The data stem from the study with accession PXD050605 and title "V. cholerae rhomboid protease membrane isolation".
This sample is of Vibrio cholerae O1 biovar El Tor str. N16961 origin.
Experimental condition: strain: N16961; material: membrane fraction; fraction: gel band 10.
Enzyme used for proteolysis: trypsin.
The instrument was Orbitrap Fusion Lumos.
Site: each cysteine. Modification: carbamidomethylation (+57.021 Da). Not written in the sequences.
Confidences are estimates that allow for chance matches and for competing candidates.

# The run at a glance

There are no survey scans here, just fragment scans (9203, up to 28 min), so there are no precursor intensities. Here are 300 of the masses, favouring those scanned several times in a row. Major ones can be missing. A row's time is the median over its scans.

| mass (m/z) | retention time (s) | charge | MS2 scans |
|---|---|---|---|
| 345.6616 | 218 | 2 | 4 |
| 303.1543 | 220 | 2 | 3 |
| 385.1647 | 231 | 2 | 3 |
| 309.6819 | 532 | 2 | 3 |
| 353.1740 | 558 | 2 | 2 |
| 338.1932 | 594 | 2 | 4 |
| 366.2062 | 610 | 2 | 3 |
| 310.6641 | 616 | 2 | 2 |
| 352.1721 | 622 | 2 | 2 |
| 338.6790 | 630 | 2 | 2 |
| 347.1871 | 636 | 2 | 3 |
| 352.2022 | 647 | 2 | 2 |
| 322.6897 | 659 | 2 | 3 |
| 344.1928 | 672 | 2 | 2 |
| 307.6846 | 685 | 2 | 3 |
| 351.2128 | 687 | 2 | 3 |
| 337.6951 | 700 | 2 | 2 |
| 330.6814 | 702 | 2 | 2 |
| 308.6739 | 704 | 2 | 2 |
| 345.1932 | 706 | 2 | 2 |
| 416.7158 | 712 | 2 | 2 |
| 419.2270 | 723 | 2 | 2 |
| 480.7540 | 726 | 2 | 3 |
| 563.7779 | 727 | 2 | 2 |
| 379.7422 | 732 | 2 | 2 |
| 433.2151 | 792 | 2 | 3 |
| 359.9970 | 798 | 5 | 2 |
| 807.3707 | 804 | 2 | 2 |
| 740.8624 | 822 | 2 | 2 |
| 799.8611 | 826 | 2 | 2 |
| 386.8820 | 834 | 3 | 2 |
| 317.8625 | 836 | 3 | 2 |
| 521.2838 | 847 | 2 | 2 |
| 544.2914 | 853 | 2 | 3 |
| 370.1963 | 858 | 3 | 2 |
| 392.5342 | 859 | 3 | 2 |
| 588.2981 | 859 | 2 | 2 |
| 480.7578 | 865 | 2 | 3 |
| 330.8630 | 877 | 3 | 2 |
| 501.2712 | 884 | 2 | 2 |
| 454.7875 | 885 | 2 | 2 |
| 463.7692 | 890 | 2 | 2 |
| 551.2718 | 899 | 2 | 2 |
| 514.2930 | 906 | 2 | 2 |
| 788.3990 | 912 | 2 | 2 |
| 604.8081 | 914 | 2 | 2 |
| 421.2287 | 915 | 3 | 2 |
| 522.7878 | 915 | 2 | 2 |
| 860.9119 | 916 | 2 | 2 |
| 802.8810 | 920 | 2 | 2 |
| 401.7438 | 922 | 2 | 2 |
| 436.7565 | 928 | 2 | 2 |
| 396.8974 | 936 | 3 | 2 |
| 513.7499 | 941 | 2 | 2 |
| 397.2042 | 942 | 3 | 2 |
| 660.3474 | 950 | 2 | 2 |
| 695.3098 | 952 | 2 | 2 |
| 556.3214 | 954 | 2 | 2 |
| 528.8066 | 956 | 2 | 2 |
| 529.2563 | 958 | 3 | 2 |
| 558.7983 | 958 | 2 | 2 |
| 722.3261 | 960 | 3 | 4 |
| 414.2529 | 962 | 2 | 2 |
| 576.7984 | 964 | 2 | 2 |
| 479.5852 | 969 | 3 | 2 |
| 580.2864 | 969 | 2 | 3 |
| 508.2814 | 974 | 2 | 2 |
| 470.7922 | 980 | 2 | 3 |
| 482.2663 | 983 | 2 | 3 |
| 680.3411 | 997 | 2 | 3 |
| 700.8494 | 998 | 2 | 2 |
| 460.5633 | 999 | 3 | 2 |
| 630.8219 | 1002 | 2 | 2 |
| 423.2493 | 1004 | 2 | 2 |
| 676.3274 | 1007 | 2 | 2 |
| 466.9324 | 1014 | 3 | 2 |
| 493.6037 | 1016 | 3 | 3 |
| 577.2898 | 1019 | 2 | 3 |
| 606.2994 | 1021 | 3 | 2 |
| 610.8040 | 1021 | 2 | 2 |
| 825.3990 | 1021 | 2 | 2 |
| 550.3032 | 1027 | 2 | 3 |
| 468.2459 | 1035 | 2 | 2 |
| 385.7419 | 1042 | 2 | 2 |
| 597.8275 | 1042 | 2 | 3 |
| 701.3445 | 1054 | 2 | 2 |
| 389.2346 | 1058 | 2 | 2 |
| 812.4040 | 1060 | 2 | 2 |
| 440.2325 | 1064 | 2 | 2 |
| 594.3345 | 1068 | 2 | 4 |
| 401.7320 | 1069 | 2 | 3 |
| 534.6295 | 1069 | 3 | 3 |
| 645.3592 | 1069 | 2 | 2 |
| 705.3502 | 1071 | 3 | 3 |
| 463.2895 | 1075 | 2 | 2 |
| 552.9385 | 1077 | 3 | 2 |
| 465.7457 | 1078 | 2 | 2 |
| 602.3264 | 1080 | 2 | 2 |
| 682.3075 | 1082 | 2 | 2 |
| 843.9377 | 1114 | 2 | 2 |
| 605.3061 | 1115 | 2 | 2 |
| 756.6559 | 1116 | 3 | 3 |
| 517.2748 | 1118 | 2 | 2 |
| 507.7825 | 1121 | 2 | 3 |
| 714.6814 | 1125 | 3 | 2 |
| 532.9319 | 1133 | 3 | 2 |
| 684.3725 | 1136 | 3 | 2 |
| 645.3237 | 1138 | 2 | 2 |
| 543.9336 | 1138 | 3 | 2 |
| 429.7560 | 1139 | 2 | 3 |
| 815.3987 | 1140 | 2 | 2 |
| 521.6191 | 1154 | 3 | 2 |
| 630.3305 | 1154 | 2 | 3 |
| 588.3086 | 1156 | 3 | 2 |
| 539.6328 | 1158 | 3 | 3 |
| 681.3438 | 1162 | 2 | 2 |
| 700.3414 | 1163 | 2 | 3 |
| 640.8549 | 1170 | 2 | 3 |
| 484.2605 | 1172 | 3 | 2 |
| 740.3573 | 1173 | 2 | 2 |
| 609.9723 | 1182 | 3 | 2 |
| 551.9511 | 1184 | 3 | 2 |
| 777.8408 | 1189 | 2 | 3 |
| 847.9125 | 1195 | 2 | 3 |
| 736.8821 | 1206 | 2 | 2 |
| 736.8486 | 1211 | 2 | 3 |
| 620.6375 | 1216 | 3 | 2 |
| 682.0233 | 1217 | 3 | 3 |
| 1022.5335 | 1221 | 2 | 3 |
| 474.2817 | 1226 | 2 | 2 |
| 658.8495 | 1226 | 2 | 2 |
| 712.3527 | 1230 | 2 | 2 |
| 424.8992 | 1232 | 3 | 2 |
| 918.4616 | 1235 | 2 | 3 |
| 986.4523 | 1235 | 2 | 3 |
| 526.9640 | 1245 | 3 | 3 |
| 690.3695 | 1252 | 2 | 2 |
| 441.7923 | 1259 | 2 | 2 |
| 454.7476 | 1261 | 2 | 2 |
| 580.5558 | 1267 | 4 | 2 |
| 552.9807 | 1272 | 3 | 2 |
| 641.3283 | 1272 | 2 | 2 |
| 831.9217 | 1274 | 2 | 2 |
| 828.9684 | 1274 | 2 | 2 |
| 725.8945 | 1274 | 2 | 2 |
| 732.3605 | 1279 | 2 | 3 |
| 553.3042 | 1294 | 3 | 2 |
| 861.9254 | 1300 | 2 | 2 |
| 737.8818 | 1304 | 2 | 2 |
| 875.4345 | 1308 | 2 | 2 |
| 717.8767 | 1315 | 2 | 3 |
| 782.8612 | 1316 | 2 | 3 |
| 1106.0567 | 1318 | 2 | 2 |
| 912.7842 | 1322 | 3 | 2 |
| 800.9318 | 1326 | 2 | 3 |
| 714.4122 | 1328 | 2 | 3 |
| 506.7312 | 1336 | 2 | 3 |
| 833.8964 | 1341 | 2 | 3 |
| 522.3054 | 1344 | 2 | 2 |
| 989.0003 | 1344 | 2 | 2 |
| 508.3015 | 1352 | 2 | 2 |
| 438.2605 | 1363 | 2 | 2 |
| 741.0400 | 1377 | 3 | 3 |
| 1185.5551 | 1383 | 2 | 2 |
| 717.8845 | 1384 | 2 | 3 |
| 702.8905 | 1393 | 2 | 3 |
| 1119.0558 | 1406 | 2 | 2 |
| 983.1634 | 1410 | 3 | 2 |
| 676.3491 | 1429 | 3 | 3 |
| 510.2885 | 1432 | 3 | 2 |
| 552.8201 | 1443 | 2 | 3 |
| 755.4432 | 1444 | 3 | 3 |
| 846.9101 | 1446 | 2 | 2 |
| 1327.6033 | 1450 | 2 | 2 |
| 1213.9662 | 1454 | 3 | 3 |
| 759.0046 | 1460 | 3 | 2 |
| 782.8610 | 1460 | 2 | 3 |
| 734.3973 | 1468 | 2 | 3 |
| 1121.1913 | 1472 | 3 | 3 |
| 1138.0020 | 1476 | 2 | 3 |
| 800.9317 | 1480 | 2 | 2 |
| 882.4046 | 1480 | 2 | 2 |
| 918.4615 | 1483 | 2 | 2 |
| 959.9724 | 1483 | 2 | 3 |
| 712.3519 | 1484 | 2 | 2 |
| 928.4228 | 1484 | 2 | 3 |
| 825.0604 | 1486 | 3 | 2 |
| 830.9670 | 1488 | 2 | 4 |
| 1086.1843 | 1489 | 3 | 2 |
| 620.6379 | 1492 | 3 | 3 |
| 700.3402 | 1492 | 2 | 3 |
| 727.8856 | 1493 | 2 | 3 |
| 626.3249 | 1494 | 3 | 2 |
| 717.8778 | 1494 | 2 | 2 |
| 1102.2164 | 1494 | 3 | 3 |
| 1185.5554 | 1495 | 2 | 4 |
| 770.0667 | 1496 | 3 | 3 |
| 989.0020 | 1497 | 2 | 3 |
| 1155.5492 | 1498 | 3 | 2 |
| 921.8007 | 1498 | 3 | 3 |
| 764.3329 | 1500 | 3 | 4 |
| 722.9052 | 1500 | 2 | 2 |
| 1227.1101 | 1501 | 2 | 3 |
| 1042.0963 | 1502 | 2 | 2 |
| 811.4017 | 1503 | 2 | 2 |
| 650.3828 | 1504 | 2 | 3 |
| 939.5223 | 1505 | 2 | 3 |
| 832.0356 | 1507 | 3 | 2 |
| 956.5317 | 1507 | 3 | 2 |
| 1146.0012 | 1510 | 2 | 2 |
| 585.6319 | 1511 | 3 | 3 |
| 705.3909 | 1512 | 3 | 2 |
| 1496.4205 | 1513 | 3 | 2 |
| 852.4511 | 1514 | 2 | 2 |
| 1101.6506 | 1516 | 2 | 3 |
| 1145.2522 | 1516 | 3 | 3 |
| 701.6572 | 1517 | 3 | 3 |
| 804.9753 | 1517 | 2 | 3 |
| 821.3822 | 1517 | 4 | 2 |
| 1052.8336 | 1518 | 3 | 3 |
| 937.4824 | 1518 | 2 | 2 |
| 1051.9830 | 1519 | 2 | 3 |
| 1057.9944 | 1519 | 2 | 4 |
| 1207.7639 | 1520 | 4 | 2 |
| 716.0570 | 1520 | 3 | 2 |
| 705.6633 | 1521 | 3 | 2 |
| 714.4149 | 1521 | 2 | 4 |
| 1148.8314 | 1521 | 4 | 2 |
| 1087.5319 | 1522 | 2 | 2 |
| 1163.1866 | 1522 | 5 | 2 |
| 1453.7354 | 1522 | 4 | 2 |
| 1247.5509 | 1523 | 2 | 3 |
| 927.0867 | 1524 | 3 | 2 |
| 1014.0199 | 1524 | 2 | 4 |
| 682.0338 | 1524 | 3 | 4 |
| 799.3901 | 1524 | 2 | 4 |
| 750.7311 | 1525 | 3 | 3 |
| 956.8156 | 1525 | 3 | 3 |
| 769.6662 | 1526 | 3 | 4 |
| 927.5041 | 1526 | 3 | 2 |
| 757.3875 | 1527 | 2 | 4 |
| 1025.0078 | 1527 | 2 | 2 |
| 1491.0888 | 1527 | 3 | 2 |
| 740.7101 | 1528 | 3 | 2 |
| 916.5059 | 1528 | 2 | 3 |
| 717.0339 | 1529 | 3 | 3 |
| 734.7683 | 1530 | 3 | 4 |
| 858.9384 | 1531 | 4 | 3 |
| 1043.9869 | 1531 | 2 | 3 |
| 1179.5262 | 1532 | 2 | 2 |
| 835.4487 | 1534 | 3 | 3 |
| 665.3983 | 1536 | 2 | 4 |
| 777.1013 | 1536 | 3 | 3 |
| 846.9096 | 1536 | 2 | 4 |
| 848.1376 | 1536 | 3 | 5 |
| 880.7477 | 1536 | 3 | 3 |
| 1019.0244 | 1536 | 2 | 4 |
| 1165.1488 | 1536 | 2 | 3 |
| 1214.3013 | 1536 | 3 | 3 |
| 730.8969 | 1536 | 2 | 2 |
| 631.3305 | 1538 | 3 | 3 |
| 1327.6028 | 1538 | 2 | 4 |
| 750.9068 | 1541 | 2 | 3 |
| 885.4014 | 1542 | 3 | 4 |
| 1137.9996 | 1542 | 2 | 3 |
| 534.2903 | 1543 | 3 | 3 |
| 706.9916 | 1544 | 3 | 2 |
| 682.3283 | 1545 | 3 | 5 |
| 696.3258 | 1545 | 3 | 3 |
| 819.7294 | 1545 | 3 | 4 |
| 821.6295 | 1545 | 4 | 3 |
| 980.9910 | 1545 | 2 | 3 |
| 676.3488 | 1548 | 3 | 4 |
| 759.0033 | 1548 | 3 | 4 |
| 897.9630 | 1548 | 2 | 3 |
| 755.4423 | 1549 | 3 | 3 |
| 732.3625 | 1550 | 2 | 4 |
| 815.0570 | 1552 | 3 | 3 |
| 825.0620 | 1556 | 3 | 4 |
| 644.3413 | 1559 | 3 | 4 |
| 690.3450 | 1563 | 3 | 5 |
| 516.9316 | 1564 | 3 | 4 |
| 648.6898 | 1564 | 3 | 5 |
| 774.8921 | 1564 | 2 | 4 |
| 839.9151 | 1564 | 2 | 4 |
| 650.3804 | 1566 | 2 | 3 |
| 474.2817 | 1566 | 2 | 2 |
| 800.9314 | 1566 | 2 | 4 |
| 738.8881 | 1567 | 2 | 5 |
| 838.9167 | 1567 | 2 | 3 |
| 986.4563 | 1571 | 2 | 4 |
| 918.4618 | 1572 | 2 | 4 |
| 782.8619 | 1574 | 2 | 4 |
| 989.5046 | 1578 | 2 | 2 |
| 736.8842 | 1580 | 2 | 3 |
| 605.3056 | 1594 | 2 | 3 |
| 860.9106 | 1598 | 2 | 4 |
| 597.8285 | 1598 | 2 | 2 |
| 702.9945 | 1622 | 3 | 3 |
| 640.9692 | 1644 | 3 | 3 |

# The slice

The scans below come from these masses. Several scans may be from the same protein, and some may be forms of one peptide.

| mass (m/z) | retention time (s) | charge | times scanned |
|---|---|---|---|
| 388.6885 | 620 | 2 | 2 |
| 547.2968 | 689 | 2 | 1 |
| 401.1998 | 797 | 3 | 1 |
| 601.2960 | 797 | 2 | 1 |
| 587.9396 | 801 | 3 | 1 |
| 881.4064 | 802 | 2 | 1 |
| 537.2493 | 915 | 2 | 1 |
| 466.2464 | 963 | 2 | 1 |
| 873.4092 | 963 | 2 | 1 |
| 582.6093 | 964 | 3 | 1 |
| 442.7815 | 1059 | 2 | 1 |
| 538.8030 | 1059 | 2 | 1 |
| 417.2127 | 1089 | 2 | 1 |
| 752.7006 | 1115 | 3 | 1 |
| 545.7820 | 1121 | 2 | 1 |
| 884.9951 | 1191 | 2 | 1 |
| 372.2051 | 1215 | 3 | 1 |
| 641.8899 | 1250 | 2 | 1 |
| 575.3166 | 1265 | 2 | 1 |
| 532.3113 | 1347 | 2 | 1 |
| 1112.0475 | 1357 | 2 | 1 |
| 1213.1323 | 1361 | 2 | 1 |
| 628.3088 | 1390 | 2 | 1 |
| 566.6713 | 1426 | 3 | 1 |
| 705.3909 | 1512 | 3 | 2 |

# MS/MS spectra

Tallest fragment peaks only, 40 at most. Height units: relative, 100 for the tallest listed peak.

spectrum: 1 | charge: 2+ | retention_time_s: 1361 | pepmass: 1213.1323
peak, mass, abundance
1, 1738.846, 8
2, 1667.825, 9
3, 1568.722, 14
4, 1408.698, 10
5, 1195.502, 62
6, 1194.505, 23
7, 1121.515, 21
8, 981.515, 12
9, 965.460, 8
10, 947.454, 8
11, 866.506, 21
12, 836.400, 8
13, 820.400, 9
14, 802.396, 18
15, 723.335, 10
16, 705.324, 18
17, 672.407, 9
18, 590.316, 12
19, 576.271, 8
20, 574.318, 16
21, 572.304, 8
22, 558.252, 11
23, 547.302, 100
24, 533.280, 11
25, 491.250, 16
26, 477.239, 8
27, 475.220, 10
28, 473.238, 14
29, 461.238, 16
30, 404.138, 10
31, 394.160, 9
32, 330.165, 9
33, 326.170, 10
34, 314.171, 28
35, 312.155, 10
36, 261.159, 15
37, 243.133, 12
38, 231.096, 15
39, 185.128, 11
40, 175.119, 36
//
Fragment annotation:
* 314.171 = b(3)
* 574.318 = b(5)
* 1568.722 = y(14)
* 981.515 = y(9)
* 185.128 = b(2)
* 1408.698 = y(13)
* 672.407 = y(6)
* 1667.825 = y(15)
* 1738.846 = y(16)
Candidates, best first:
* LAEIFIAVCGEQLDGHGQNLIK	very likely, 90%

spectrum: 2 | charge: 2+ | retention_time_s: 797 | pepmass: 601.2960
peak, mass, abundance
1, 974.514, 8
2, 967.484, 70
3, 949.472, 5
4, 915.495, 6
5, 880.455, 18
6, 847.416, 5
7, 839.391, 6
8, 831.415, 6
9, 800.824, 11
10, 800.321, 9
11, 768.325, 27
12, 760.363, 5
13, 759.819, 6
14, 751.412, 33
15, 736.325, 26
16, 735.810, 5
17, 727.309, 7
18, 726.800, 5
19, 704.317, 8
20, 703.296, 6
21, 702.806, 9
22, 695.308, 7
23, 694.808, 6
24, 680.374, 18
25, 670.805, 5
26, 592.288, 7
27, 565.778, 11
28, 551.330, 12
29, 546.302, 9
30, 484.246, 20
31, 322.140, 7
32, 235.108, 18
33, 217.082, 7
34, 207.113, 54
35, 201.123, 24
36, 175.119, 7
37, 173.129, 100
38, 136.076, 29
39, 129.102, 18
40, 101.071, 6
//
Fragment annotation:
* 967.484 = y(8)
* 207.113 = a(2)
* 751.412 = y(6)
* 136.076 = imm. Y
* 484.246 = y(8) 2+
* 880.455 = y(7)
* 680.374 = y(5)
* 235.108 = b(2)
* 129.102 = y(1)-H2O
* 551.330 = y(4)
* 565.778 = y(9) 2+
* 322.140 = b(3)
* 592.288 = precursor-H2O 2+
* 217.082 = internal SE
* 949.472 = y(8)-H2O
Candidates, best first:
* AYSEAETFRK	near certain, 99%

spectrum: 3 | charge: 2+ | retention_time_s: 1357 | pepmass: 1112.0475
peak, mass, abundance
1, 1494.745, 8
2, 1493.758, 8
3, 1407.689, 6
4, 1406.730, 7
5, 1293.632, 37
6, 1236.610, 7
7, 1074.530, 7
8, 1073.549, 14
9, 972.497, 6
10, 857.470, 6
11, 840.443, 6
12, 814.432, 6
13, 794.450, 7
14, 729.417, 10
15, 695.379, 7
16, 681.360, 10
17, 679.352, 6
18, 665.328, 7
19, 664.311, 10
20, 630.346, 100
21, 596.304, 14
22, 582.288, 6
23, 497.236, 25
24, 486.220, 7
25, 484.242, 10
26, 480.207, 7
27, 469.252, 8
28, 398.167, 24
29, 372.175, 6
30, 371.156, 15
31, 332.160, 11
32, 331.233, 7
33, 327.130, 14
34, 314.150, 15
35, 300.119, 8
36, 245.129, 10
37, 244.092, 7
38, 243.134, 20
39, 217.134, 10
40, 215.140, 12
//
Fragment annotation:
* 630.346 = y(6)
* 1293.632 = y(12)
* 243.134 = b(2)
* 314.150 = internal PFS-H2O
* 371.156 = internal PSDA
* 1073.549 = y(10)
* 215.140 = a(2)
* 332.160 = internal PFS
* 217.134 = internal PF-CO
* 245.129 = internal PF
* 484.242 = internal PSDAL
* 729.417 = y(7)
* 1493.758 = y(14)
* 300.119 = internal PSD
* 244.092 = internal EN
* 486.220 = b(4)
* 1236.610 = y(11)
* 331.233 = y(3)
* 1406.730 = y(13)
* 665.328 = internal PFSIGY
* 840.443 = y(8)-NH3
* 372.175 = b(3)
* 857.470 = y(8)
* 972.497 = y(9)
Candidates, best first:
* LEENPFSIGYTDQVPSDALK	near certain, 99%

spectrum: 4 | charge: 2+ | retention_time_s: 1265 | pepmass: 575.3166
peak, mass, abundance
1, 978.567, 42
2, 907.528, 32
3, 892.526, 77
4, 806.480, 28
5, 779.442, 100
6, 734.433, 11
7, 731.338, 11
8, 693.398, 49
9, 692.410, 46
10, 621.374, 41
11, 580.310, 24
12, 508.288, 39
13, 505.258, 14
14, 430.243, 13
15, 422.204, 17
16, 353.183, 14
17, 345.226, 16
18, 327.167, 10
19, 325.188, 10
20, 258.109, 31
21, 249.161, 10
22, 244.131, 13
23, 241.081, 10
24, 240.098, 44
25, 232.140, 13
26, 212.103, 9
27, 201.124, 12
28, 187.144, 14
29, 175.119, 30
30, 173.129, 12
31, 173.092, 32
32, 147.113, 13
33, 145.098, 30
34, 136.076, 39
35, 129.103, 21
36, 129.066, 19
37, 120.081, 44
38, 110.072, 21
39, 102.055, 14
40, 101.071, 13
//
Fragment annotation:
* 779.442 = y(7)
* 892.526 = y(8)
* 692.410 = y(6)
* 240.098 = b(2)-H2O
* 621.374 = y(5)
* 508.288 = y(4)
* 136.076 = imm. Y
* 258.109 = b(2)
* 175.119 = y(1)
* 345.226 = y(3)
* 353.183 = b(3)-H2O
* 102.055 = a(1)
* 232.140 = y(2)
* 101.071 = imm. Q
* 201.124 = internal LS
* 173.129 = internal LS-CO
* 241.081 = b(2)-NH3
Candidates, best first:
* EQLSALYLGR	near certain, 99%

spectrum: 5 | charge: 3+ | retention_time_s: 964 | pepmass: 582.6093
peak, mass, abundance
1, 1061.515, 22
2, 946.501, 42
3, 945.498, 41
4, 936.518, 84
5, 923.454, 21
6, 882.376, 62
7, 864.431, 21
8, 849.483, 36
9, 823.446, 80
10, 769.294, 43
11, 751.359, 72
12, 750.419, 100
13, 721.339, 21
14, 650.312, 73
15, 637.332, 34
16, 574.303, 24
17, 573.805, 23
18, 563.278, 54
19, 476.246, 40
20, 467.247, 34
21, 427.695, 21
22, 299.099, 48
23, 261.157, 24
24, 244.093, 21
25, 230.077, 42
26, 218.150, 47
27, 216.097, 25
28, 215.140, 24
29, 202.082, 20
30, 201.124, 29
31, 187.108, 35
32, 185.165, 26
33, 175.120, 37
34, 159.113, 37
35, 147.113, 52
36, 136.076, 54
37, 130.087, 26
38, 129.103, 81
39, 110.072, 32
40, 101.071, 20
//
Fragment annotation:
* 129.103 = y(1)-H2O
* 650.312 = y(7)
* 751.359 = y(8)
* 882.376 = b(7)
* 563.278 = y(6)
* 147.113 = y(1)
* 769.294 = b(6)
* 476.246 = y(5)
* 110.072 = imm. H
* 130.087 = y(1)-NH3
* 216.097 = a(2)
* 261.157 = y(2)
* 244.093 = b(2)
* 101.071 = imm. Q
Candidates, best first:
* NEQMHELLTSSGSANK	near certain, 99%

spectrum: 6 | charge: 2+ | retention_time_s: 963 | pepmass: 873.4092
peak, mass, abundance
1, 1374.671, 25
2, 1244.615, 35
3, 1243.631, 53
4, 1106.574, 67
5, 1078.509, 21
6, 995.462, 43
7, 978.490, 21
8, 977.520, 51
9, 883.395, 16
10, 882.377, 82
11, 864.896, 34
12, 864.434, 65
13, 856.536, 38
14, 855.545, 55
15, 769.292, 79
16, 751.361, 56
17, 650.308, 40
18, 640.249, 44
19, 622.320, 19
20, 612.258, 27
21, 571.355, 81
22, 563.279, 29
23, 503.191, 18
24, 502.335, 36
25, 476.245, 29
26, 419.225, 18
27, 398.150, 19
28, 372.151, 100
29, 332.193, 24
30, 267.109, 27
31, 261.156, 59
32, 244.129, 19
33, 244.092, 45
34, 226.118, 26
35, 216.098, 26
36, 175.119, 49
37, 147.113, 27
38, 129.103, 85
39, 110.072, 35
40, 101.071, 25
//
The same neutral mass as scan 5, at another charge and at about the same time. Recurring here: scan 5's b(6), b(7), y(1), y(2), y(5), y(6), y(7) and y(8).
Fragment annotation:
* 372.151 = b(3)
* 129.103 = y(1)-H2O
* 882.377 = b(7)
* 769.292 = b(6)
* 1106.574 = y(11)
* 864.434 = y(9)
* 261.156 = y(2)
* 751.361 = y(8)
* 1243.631 = y(12)
* 977.520 = y(10)
* 244.092 = b(2)
* 640.249 = b(5)
* 995.462 = b(8)
* 650.308 = y(7)
* 110.072 = imm. H
* 864.896 = precursor-NH3 2+
* 476.245 = y(5)
* 563.279 = y(6)
* 267.109 = internal HE
* 612.258 = a(5)
* 147.113 = y(1)
* 216.098 = a(2)
* 101.071 = imm. Q
* 1374.671 = y(13)
* 332.193 = y(3)
* 1078.509 = b(9)-H2O
* 244.129 = y(2)-NH3
* 622.320 = y(12) 2+
* 398.150 = internal MHE
* 503.191 = b(4)
* 419.225 = y(4)
Candidates, best first:
* NEQMHELLTSSGSANK	near certain, 99%

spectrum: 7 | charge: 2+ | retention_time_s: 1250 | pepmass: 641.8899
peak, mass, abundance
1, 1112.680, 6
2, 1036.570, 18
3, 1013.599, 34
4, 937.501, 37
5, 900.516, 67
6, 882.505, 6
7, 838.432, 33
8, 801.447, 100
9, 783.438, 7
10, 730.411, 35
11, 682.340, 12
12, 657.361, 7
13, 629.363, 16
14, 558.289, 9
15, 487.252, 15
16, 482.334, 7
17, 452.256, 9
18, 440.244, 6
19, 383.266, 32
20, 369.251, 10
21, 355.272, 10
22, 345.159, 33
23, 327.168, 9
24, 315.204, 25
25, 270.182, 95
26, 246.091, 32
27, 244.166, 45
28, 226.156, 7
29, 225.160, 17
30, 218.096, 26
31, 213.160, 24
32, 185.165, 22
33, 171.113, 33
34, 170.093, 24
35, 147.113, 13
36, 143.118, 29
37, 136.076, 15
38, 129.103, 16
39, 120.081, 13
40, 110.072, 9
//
Fragment annotation:
* 801.447 = y(8)
* 270.182 = b(3)
* 900.516 = y(9)
* 244.166 = y(2)
* 730.411 = y(7)
* 1013.599 = y(10)
* 171.113 = b(2)
* 383.266 = b(4)
* 143.118 = a(2)
* 315.204 = y(3)
* 213.160 = internal IV
* 185.165 = internal IV-CO
* 629.363 = y(6)
* 129.103 = y(1)-H2O
* 147.113 = y(1)
* 355.272 = a(4)
* 482.334 = b(5)
* 783.438 = y(8)-H2O
* 226.156 = y(2)-H2O
* 882.505 = y(9)-H2O
Candidates, best first:
* GIVLVATSNIAPK	near certain, 99%
Another precursor seems to contribute: NMVVGVTEGFTK (2+), giving b(2) 246.091, b(3) 345.159, y(6) 682.340, y(8) 838.432, y(9) 937.501, y(10) 1036.570

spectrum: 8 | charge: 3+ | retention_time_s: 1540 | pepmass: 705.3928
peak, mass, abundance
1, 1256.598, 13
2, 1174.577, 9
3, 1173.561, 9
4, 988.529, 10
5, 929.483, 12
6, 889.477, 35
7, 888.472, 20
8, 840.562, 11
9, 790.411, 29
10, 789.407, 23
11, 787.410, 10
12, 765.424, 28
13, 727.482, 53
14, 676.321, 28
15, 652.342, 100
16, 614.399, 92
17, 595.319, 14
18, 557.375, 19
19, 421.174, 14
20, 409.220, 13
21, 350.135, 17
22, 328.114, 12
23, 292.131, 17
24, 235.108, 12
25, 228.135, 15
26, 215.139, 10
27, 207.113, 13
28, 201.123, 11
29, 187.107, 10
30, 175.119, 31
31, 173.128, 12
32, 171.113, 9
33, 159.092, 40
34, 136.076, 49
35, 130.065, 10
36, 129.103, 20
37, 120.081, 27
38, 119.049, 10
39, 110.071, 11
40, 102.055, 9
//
Fragment annotation:
* 614.399 = y(6)
* 727.482 = y(7)
* 175.119 = y(1)
* 557.375 = y(5)
* 228.135 = internal LGG
* 1256.598 = b(11)-H2O
* 929.483 = b(8)
* 840.562 = y(8)
* 102.055 = imm. E
* 1173.561 = b(10)
Candidates, best first:
* KVQLNCSVDETLLGGVIIR	very likely, 90%
Another precursor seems to contribute: AGYVSIDNNDDWLGSVYAR (3+), giving b(3) 292.131, y(3) 409.220, y(5) 595.319, y(6) 652.342, y(7) 765.424

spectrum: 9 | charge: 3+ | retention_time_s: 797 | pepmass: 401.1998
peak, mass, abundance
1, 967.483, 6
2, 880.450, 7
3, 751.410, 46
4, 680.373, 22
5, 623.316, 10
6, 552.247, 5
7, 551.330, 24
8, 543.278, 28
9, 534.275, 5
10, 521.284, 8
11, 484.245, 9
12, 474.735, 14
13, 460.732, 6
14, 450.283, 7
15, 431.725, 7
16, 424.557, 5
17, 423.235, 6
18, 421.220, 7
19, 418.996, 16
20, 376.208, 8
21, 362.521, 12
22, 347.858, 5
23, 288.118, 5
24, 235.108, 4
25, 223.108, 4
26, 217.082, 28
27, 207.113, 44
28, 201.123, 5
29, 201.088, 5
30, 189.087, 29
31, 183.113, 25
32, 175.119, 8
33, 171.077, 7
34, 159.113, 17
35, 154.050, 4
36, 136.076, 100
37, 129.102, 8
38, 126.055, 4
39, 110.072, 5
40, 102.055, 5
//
Same neutral mass as scan 2, at another charge and at about the same time. The peaks in common include that scan's b(2), y(4), y(5), y(6), y(7), y(8) and y(8) 2+.
Fragment annotation:
* 136.076 = imm. Y
* 751.410 = y(6)
* 207.113 = a(2)
* 189.087 = internal SE-CO
* 217.082 = internal SE
* 551.330 = y(4)
* 680.373 = y(5)
* 484.245 = y(8) 2+
* 376.208 = y(6) 2+
* 129.102 = y(1)-H2O
* 450.283 = y(3)
* 880.450 = y(7)
* 431.725 = y(7)-H2O 2+
* 967.483 = y(8)
* 288.118 = internal SEA
* 102.055 = imm. E
* 201.088 = internal EA
* 235.108 = b(2)
Candidates, best first:
* AYSEAETFRK	near certain, 99%

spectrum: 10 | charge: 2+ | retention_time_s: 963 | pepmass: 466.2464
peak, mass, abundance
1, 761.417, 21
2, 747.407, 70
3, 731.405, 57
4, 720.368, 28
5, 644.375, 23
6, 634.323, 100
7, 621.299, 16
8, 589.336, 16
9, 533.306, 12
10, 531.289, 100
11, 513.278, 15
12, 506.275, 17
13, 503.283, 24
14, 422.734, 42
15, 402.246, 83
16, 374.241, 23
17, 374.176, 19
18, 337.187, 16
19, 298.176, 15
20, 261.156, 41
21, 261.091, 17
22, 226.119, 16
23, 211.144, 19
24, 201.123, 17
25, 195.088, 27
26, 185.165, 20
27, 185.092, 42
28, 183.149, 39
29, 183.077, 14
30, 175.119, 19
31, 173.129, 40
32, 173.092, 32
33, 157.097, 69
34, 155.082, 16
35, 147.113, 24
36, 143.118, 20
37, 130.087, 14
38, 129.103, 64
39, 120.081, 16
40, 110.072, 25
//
Fragment annotation:
* 634.323 = y(5)
* 747.407 = y(6)
* 157.097 = a(2)
* 129.103 = y(1)-H2O
* 422.734 = y(7) 2+
* 185.092 = b(2)
* 261.156 = y(2)
* 147.113 = y(1)
* 503.283 = y(4)
* 374.241 = y(3)
* 374.176 = internal IME
* 298.176 = b(3)
* 130.087 = y(1)-NH3
Candidates, best first:
* SPIMEINK	very likely, 90%

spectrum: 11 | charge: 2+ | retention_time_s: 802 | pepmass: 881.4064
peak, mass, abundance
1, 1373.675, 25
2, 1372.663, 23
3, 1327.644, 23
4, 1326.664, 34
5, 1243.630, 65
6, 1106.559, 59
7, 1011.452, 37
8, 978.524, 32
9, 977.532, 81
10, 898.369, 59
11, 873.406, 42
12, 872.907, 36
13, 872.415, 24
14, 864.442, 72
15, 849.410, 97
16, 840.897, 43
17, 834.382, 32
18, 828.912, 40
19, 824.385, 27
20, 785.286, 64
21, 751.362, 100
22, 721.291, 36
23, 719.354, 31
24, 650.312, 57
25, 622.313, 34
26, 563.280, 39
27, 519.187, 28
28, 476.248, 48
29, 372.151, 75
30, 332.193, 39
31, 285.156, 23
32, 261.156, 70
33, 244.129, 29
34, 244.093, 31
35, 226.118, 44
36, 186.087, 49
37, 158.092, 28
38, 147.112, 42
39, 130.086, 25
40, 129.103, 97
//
Relative to scan 5, the neutral mass is about 15.99 Da heavier. Recurring here: scan 5's b(2), y(1), y(2), y(5), y(6), y(7) and y(8). Shifted by that mass: scan 5's b(6) to 785.286, b(7) to 898.369.
Fragment annotation:
* 751.362 = y(8)
* 849.410 = precursor-CH4SO 2+
* 129.103 = y(1)-H2O
* 977.532 = y(10)
* 372.151 = b(3)
* 864.442 = y(9)
* 261.156 = y(2)
* 1243.630 = y(12)
* 785.286 = b(6)
* 1106.559 = y(11)
* 898.369 = b(7)
* 650.312 = y(7)
* 186.087 = internal AN
* 476.248 = y(5)
* 147.112 = y(1)
* 873.406 = precursor-NH3 2+ isotope
* 563.280 = y(6)
* 332.193 = y(3)
* 1011.452 = b(8)
* 721.291 = b(6)-CH4SO
* 872.907 = precursor-NH3 2+
* 622.313 = y(12) 2+
* 1326.664 = y(13)-CH4SO
* 244.093 = b(2)
* 244.129 = y(2)-NH3
* 158.092 = internal AN-CO
* 519.187 = b(4)
* 824.385 = y(15) 2+
* 130.086 = y(1)-NH3
* 1373.675 = y(13)-H2O isotope
* 872.415 = precursor-H2O 2+
* 1372.663 = y(13)-H2O
Candidates, best first:
* NEQM(ox)HELLTSSGSANK	near certain, 99%

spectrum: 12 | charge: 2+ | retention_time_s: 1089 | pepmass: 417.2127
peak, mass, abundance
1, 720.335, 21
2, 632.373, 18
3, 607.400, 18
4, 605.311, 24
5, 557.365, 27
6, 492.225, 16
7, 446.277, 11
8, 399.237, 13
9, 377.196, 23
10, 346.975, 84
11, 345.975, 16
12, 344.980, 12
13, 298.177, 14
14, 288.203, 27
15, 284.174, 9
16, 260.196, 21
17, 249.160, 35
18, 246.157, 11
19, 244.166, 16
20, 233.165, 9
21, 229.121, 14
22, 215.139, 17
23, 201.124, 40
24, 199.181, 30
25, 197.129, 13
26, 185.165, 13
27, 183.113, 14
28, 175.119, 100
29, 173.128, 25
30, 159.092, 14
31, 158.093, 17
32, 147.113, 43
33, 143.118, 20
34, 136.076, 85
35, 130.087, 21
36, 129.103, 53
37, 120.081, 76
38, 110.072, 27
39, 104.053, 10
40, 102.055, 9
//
Fragment annotation:
* 175.119 = y(1)
* 201.124 = a(2)
* 605.311 = y(5)
* 377.196 = y(3)
* 720.335 = y(6)
* 158.093 = y(1)-NH3
* 492.225 = y(4)
* 229.121 = b(2)
* 246.157 = y(2)
* 104.053 = imm. M
Candidates, best first:
* LDLDMAR	near certain, 99%

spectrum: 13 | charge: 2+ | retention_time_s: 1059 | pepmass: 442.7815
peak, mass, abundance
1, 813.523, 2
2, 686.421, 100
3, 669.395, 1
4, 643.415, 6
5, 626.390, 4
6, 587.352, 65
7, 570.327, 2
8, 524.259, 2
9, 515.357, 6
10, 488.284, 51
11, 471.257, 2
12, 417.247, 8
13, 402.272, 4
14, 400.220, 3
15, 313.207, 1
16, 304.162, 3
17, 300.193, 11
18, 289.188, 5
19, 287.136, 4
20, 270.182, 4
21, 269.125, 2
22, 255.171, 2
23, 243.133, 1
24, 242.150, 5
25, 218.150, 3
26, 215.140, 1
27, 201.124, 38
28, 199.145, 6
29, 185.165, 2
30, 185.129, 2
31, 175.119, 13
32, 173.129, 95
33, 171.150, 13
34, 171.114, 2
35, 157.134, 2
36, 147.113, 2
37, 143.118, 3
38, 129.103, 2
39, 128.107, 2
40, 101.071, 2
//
Fragment annotation:
* 201.124 = y(2)-NH3
* 643.415 = y(6)
* 515.357 = y(5)
* 242.150 = b(3)
* 289.188 = y(3)
* 626.390 = y(6)-NH3
* 402.272 = y(4)
* 218.150 = y(2)
* 147.113 = y(1)
* 129.103 = y(1)-H2O
* 813.523 = y(8)
* 101.071 = a(2)
Candidates, best first:
* AGLQIIAAK	near certain, 99%
Another precursor seems to contribute: SIVVAIER (2+), giving y(1) 175.119, b(3) 300.193, y(2) 304.162, y(3) 417.247, y(4) 488.284, y(5) 587.352, y(6) 686.421

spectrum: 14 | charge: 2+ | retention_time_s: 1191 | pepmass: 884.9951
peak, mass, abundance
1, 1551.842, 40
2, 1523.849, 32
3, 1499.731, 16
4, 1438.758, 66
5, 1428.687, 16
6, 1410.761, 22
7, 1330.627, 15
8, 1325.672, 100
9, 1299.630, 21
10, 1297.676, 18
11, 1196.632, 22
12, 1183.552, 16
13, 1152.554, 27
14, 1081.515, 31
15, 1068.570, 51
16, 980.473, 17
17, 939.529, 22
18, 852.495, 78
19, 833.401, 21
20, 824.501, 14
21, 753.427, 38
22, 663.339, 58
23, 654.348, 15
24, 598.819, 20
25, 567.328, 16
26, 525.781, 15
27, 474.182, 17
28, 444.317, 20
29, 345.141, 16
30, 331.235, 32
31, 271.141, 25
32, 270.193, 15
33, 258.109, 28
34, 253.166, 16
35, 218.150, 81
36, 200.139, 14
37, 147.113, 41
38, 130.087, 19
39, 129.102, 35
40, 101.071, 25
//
Fragment annotation:
* 1325.672 = b(12)
* 218.150 = y(2)
* 852.495 = b(8)
* 1438.758 = b(13)
* 663.339 = b(12) 2+
* 1068.570 = b(10)
* 147.113 = y(1)
* 1551.842 = b(14)
* 753.427 = b(7)
* 129.102 = y(1)-H2O
* 1523.849 = a(14)
* 331.235 = y(3)
* 258.109 = internal EQ
* 101.071 = imm. Q
* 939.529 = b(9)
* 1196.632 = b(11)
* 1410.761 = y(13)-H2O
* 444.317 = y(4)
* 598.819 = b(11) 2+
* 130.087 = y(1)-NH3
* 1297.676 = a(12)
* 474.182 = internal SEQE
* 345.141 = internal SEQ
* 253.166 = b(2)-NH3
* 567.328 = b(5)
* 525.781 = b(10)-H2O 2+
* 270.193 = b(2)
* 824.501 = a(8)
* 200.139 = y(2)-H2O
Candidates, best first:
* LRAPESVVSEQELIAK	near certain, 99%

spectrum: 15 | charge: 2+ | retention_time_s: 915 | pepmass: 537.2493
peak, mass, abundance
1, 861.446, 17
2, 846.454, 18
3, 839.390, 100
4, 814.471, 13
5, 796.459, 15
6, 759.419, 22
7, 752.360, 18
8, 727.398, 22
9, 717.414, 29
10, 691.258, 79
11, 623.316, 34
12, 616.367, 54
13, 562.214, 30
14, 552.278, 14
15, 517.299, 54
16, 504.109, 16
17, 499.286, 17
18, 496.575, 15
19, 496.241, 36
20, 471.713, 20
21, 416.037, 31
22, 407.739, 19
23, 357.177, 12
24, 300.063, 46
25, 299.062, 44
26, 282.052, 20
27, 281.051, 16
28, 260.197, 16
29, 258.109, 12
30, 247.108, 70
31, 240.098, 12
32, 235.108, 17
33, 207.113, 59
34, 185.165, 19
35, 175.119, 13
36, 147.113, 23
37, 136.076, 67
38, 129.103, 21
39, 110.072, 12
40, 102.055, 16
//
Relative to scan 2, this peptide measures about 128.09 Da lighter. Shared peaks include that scan's b(2). Shifted by that mass: scan 2's y(5) to 552.278 (y(4) here), y(6) to 623.316 (y(5) here), y(7) to 752.360 (y(6) here), y(8) to 839.390 (y(7) here).
Fragment annotation:
* 839.390 = y(7)
* 136.076 = imm. Y
* 207.113 = a(2)
* 623.316 = y(5)
* 752.360 = y(6)
* 235.108 = b(2)
* 102.055 = imm. E
* 552.278 = y(4)
* 175.119 = y(1)
Candidates, best first:
* AYSEAETFR	near certain, 99%

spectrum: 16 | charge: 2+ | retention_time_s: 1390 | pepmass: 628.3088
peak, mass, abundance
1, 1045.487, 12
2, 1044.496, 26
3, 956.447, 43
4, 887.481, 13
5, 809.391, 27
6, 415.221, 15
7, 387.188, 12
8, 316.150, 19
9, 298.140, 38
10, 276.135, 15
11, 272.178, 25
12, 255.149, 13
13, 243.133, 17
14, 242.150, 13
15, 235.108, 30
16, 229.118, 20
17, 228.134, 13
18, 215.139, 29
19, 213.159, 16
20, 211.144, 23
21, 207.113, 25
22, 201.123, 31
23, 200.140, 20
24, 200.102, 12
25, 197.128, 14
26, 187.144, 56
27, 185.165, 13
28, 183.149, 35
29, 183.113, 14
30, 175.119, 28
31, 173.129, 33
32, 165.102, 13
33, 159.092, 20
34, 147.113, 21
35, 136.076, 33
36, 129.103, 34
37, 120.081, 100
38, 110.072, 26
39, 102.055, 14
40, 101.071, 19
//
Fragment annotation:
* 120.081 = imm. F
* 956.447 = y(8)
* 136.076 = imm. Y
* 175.119 = y(1)
* 809.391 = y(7)
* 272.178 = a(2)
* 159.092 = imm. W
* 276.135 = internal FGA
Candidates, best first:
* WLFGADDIYR	very likely, 90%

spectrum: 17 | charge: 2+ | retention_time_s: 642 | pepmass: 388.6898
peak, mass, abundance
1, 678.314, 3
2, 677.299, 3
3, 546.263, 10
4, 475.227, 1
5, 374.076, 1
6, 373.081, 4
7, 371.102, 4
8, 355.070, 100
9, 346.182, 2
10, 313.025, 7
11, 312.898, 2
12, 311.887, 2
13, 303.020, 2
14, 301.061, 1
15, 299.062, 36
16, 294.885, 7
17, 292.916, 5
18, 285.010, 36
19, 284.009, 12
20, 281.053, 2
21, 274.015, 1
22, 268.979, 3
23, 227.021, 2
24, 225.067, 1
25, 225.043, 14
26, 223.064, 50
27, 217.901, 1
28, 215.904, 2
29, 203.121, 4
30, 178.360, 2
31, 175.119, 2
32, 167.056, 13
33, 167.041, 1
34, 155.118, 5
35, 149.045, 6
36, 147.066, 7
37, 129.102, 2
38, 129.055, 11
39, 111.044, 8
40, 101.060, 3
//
Fragment annotation:
* 546.263 = y(5)
* 203.121 = a(2)
* 677.299 = y(6)
* 175.119 = y(1)
* 346.182 = y(3)
* 475.227 = y(4)
Candidates, best first:
* VMAENGR	very likely, 90%

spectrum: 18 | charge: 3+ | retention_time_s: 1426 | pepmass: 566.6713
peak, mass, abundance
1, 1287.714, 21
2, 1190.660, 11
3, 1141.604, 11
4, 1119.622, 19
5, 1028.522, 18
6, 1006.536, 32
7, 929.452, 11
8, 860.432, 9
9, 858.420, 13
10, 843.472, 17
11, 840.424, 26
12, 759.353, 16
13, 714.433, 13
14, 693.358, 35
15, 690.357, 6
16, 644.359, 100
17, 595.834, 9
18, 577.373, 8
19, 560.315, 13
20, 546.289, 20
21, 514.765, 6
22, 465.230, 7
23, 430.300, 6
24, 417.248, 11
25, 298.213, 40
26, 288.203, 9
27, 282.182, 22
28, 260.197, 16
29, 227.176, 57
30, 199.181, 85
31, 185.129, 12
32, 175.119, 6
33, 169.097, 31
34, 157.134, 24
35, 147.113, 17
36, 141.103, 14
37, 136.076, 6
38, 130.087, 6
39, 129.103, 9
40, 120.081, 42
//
Fragment annotation:
* 644.359 = y(11) 2+
* 199.181 = a(2)
* 227.176 = b(2)
* 120.081 = imm. F
* 298.213 = b(3)
* 1006.536 = y(8)
* 169.097 = internal PA
* 157.134 = internal LA-CO
* 282.182 = internal AIP
* 1287.714 = y(11)
* 1119.622 = y(9)
* 843.472 = y(7)
* 147.113 = y(1)
* 260.197 = y(2)
* 141.103 = internal PA-CO
* 714.433 = y(6)
* 560.315 = y(9) 2+
* 185.129 = internal LA
* 1190.660 = y(10)
* 129.103 = y(1)-H2O
* 595.834 = y(10) 2+
* 577.373 = y(5)
* 136.076 = imm. Y
* 130.087 = y(1)-NH3
* 430.300 = y(4)
Candidates, best first:
* LLAIPALYEHFAVLK	near certain, 99%

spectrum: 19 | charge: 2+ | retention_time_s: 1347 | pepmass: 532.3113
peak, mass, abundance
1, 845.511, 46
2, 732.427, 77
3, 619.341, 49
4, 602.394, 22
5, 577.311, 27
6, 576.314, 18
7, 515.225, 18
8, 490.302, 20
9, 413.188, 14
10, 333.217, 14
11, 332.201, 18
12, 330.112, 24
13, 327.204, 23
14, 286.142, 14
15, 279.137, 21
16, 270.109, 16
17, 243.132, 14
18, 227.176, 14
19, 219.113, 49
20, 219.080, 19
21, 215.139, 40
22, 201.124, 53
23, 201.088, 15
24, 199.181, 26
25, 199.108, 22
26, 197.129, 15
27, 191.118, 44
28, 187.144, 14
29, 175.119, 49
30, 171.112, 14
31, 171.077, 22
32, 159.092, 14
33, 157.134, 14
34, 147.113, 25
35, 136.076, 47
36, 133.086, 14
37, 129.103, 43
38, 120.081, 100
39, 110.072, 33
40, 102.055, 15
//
Fragment annotation:
* 120.081 = imm. F
* 732.427 = y(6)
* 619.341 = y(5)
* 219.113 = b(2)
* 175.119 = y(1)
* 845.511 = y(7)
* 191.118 = a(2)
* 490.302 = y(4)
* 332.201 = b(3)
* 102.055 = imm. E
Candidates, best first:
* AFILELTTR	near certain, 99%

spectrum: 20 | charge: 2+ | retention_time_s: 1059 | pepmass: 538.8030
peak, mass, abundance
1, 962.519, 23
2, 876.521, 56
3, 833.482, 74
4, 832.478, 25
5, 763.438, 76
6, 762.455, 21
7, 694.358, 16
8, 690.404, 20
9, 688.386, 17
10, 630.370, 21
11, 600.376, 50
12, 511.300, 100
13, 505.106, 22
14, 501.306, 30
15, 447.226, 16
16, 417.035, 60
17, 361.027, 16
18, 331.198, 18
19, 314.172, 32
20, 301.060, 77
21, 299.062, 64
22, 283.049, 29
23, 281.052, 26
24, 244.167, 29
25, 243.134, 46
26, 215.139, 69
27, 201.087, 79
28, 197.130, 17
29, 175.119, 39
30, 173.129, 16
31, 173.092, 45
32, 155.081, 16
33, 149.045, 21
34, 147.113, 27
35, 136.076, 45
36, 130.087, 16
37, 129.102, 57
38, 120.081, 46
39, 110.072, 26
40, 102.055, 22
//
Fragment annotation:
* 201.087 = b(2)
* 763.438 = y(7)
* 129.102 = y(1)-H2O
* 876.521 = y(8)
* 600.376 = y(6)
* 173.092 = a(2)
* 136.076 = imm. Y
* 314.172 = b(3)
* 501.306 = y(5)
* 244.167 = y(2)
* 147.113 = y(1)
* 102.055 = imm. E
* 331.198 = y(3)
* 130.087 = y(1)-NH3
Candidates, best first:
* AELYVVASPK	near certain, 99%

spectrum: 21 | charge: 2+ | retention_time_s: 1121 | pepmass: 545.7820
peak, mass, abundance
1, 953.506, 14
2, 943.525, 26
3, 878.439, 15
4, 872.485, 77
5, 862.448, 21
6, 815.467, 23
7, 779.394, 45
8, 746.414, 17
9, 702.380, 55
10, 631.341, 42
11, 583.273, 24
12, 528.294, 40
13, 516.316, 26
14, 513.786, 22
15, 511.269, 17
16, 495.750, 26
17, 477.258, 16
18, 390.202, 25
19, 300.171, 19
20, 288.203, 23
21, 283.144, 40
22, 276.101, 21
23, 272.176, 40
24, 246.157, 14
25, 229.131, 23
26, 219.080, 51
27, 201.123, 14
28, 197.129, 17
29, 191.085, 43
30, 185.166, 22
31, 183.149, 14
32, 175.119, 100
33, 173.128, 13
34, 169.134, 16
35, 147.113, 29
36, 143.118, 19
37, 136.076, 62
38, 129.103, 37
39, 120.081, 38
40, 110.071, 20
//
Fragment annotation:
* 175.119 = y(1)
* 872.485 = y(8)
* 702.380 = y(6)
* 219.080 = b(2)
* 191.085 = a(2)
* 631.341 = y(5)
* 516.316 = y(4)
* 943.525 = y(9)
* 815.467 = y(7)
* 288.203 = y(2)
* 513.786 = precursor-CH4SO 2+
* 276.101 = b(3)
Candidates, best first:
* M(ox)AGLADVEIR	near certain, 99%

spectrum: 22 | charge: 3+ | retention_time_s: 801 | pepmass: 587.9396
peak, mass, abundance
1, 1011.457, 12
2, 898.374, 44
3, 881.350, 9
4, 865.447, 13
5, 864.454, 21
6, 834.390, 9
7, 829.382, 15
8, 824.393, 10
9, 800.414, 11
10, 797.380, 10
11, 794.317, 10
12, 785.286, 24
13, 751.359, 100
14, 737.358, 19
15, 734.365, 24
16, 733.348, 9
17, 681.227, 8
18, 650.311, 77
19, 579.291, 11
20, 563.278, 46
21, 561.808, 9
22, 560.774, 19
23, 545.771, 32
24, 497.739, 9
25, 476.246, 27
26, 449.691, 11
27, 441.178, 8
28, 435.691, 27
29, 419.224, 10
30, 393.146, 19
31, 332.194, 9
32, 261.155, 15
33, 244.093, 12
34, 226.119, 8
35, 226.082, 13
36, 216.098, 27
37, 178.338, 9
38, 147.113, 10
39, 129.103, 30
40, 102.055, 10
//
Same neutral mass as scan 11, in a different charge state and at about the same time. The peaks in common include that scan's y(1), y(2), y(3), y(5), y(6), y(7), y(8) and y(15) 2+.
Fragment annotation:
* 751.359 = y(8)
* 650.311 = y(7)
* 563.278 = y(6)
* 898.374 = b(7)
* 129.103 = y(1)-H2O
* 476.246 = y(5)
* 216.098 = a(2)
* 785.286 = b(6)
* 393.146 = b(6) 2+
* 261.155 = y(2)
* 226.082 = b(2)-H2O
* 1011.457 = b(8)
* 244.093 = b(2)
* 449.691 = b(7) 2+
* 824.393 = y(15) 2+
* 147.113 = y(1)
* 419.224 = y(4)
* 102.055 = imm. E
* 881.350 = b(7)-NH3
* 733.348 = y(8)-H2O
* 332.194 = y(3)
* 441.178 = b(7)-NH3 2+
Candidates, best first:
* NEQM(ox)HELLTSSGSANK	near certain, 99%

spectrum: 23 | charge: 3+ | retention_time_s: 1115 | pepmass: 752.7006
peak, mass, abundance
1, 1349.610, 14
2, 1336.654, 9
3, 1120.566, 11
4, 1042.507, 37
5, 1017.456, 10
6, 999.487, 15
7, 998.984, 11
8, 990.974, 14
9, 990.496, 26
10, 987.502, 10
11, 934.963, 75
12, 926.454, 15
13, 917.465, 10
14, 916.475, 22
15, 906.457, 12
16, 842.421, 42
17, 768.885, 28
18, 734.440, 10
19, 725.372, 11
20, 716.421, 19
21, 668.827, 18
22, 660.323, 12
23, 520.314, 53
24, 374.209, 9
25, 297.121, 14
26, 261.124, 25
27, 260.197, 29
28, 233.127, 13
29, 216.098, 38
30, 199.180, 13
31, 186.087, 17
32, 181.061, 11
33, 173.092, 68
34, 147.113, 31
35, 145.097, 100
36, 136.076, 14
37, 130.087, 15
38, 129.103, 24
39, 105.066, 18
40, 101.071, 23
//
Fragment annotation:
* 145.097 = a(2)
* 934.963 = y(16) 2+
* 173.092 = b(2)
* 520.314 = y(4)
* 842.421 = y(14) 2+
* 216.098 = internal SQ
* 1042.507 = y(18) 2+
* 147.113 = y(1)
* 260.197 = y(2)
* 768.885 = y(13) 2+
* 261.124 = internal PY
* 129.103 = y(1)-H2O
* 101.071 = imm. Q
* 668.827 = y(11) 2+
* 186.087 = internal QG
* 130.087 = y(1)-NH3
* 926.454 = y(16)-NH3 2+
* 999.487 = y(17) 2+ isotope
* 136.076 = imm. Y
* 233.127 = internal PY-CO
* 906.457 = y(15) 2+
* 725.372 = y(12) 2+
* 1120.566 = y(9)
* 998.984 = y(17) 2+
* 1336.654 = y(11)
* 374.209 = internal PYI
Candidates, best first:
* TASQGQFSITDRDNNTPYIK	near certain, 99%

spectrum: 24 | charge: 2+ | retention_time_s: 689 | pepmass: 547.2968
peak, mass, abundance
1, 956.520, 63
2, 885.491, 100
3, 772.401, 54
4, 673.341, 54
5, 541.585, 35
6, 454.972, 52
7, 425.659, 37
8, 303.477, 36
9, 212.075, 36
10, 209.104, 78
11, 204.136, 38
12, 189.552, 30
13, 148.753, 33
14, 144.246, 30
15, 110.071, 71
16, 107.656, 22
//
Fragment annotation:
* 885.491 = y(9)
* 209.104 = b(2)
* 110.071 = imm. H
* 956.520 = y(10)
* 772.401 = y(8)
* 673.341 = y(7)
Candidates, best first:
* HALVAQGGGQR	very likely, 90%

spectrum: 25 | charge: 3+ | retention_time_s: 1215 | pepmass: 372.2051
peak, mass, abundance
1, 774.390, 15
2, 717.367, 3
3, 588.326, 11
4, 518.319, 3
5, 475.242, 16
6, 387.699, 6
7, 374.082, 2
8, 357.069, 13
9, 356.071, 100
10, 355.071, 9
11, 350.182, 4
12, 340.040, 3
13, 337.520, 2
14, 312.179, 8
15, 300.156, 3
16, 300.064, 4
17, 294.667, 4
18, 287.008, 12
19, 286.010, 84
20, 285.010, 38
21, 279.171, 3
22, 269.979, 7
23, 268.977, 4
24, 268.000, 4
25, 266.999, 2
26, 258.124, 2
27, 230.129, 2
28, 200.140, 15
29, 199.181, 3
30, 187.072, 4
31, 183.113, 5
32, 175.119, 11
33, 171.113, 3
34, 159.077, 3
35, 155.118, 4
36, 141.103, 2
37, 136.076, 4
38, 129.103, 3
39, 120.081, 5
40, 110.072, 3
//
Fragment annotation:
* 475.242 = y(3)
* 200.140 = a(2)
* 774.390 = y(6)
* 588.326 = y(4)
* 175.119 = y(1)
* 312.179 = y(2)
* 387.699 = y(6) 2+
* 136.076 = imm. Y
* 294.667 = y(4) 2+
* 350.182 = y(5)-H2O 2+
* 300.156 = internal IGE
* 717.367 = y(5)
* 110.072 = imm. H
Candidates, best first:
* NLIGEIYHR	near certain, 99%

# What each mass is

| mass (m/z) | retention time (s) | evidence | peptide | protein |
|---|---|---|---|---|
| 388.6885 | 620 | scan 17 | VMAENGR | atpH |
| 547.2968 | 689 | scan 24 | HALVAQGGGQR | PNPLA domain-containing protein (Q9KQI9) |
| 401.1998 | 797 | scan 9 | AYSEAETFRK | PNPLA domain-containing protein (Q9KQI9) |
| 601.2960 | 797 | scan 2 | AYSEAETFRK | PNPLA domain-containing protein (Q9KQI9) |
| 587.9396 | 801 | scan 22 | NEQM(ox)HELLTSSGSANK | atpH |
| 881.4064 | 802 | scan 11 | NEQM(ox)HELLTSSGSANK | atpH |
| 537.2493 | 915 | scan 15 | AYSEAETFR | PNPLA domain-containing protein (Q9KQI9) |
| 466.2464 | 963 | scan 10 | SPIMEINK | Phosphate ABC transporter substrate-binding protein (Q9KPB8) |
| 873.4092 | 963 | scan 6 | NEQMHELLTSSGSANK | atpH |
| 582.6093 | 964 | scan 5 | NEQMHELLTSSGSANK | atpH |
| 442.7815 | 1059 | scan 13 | AGLQIIAAK | ndk |
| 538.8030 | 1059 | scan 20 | AELYVVASPK | Phosphate ABC transporter substrate-binding protein (Q9KPB8) |
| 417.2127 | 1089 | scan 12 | LDLDMAR | PNPLA domain-containing protein (Q9KQI9) |
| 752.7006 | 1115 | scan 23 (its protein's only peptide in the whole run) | TASQGQFSITDRDNNTPYIK | Periplasmic protein (Q9KMZ9) (rests on one peptide) |
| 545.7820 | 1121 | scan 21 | M(ox)AGLADVEIR | gmhA |
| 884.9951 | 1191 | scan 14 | LRAPESVVSEQELIAK | Phosphate ABC transporter substrate-binding protein (Q9KPB8) |
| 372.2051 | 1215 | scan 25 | NLIGEIYHR | ndk |
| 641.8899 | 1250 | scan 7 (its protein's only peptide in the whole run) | GIVLVATSNIAPK | zapE (rests on one peptide) |
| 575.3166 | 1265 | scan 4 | EQLSALYLGR | Phosphate ABC transporter substrate-binding protein (Q9KPB8) |
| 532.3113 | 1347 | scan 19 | AFILELTTR | PNPLA domain-containing protein (Q9KQI9) |
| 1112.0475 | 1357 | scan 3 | LEENPFSIGYTDQVPSDALK | Phosphate ABC transporter substrate-binding protein (Q9KPB8) |
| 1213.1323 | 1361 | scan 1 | LAEIFIAVCGEQLDGHGQNLIK | atpH |
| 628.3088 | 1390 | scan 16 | WLFGADDIYR | PNPLA domain-containing protein (Q9KQI9) |
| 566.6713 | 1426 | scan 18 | LLAIPALYEHFAVLK | atpH |
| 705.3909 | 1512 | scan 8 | KVQLNCSVDETLLGGVIIR | atpH |

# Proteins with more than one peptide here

- Scans 1, 5, 6, 8, 11, 17, 18 and 22: 5 peptides of ATP synthase subunit delta (atpH, Q9KNH2). These scans cover residues 41-100 and 136-154 of its 177 residues.
- Scans 2, 9, 12, 15, 16, 19 and 24: 6 peptides of PNPLA domain-containing protein (VC_2009, Q9KQI9). These scans cover residues 31-41, 86-94, 126-132, 286-295 and 373-382 of its 389 residues.
- Scans 3, 4, 10, 14 and 20: 5 peptides of Phosphate ABC transporter substrate-binding protein (VC_2455, Q9KPB8). These scans cover residues 19-46 and 94-129 of its 136 residues.
- Scans 13 and 25: 2 peptides of Nucleoside diphosphate kinase (ndk, Q9KTX4). These scans cover residues 18-26 and 30-38 of its 142 residues.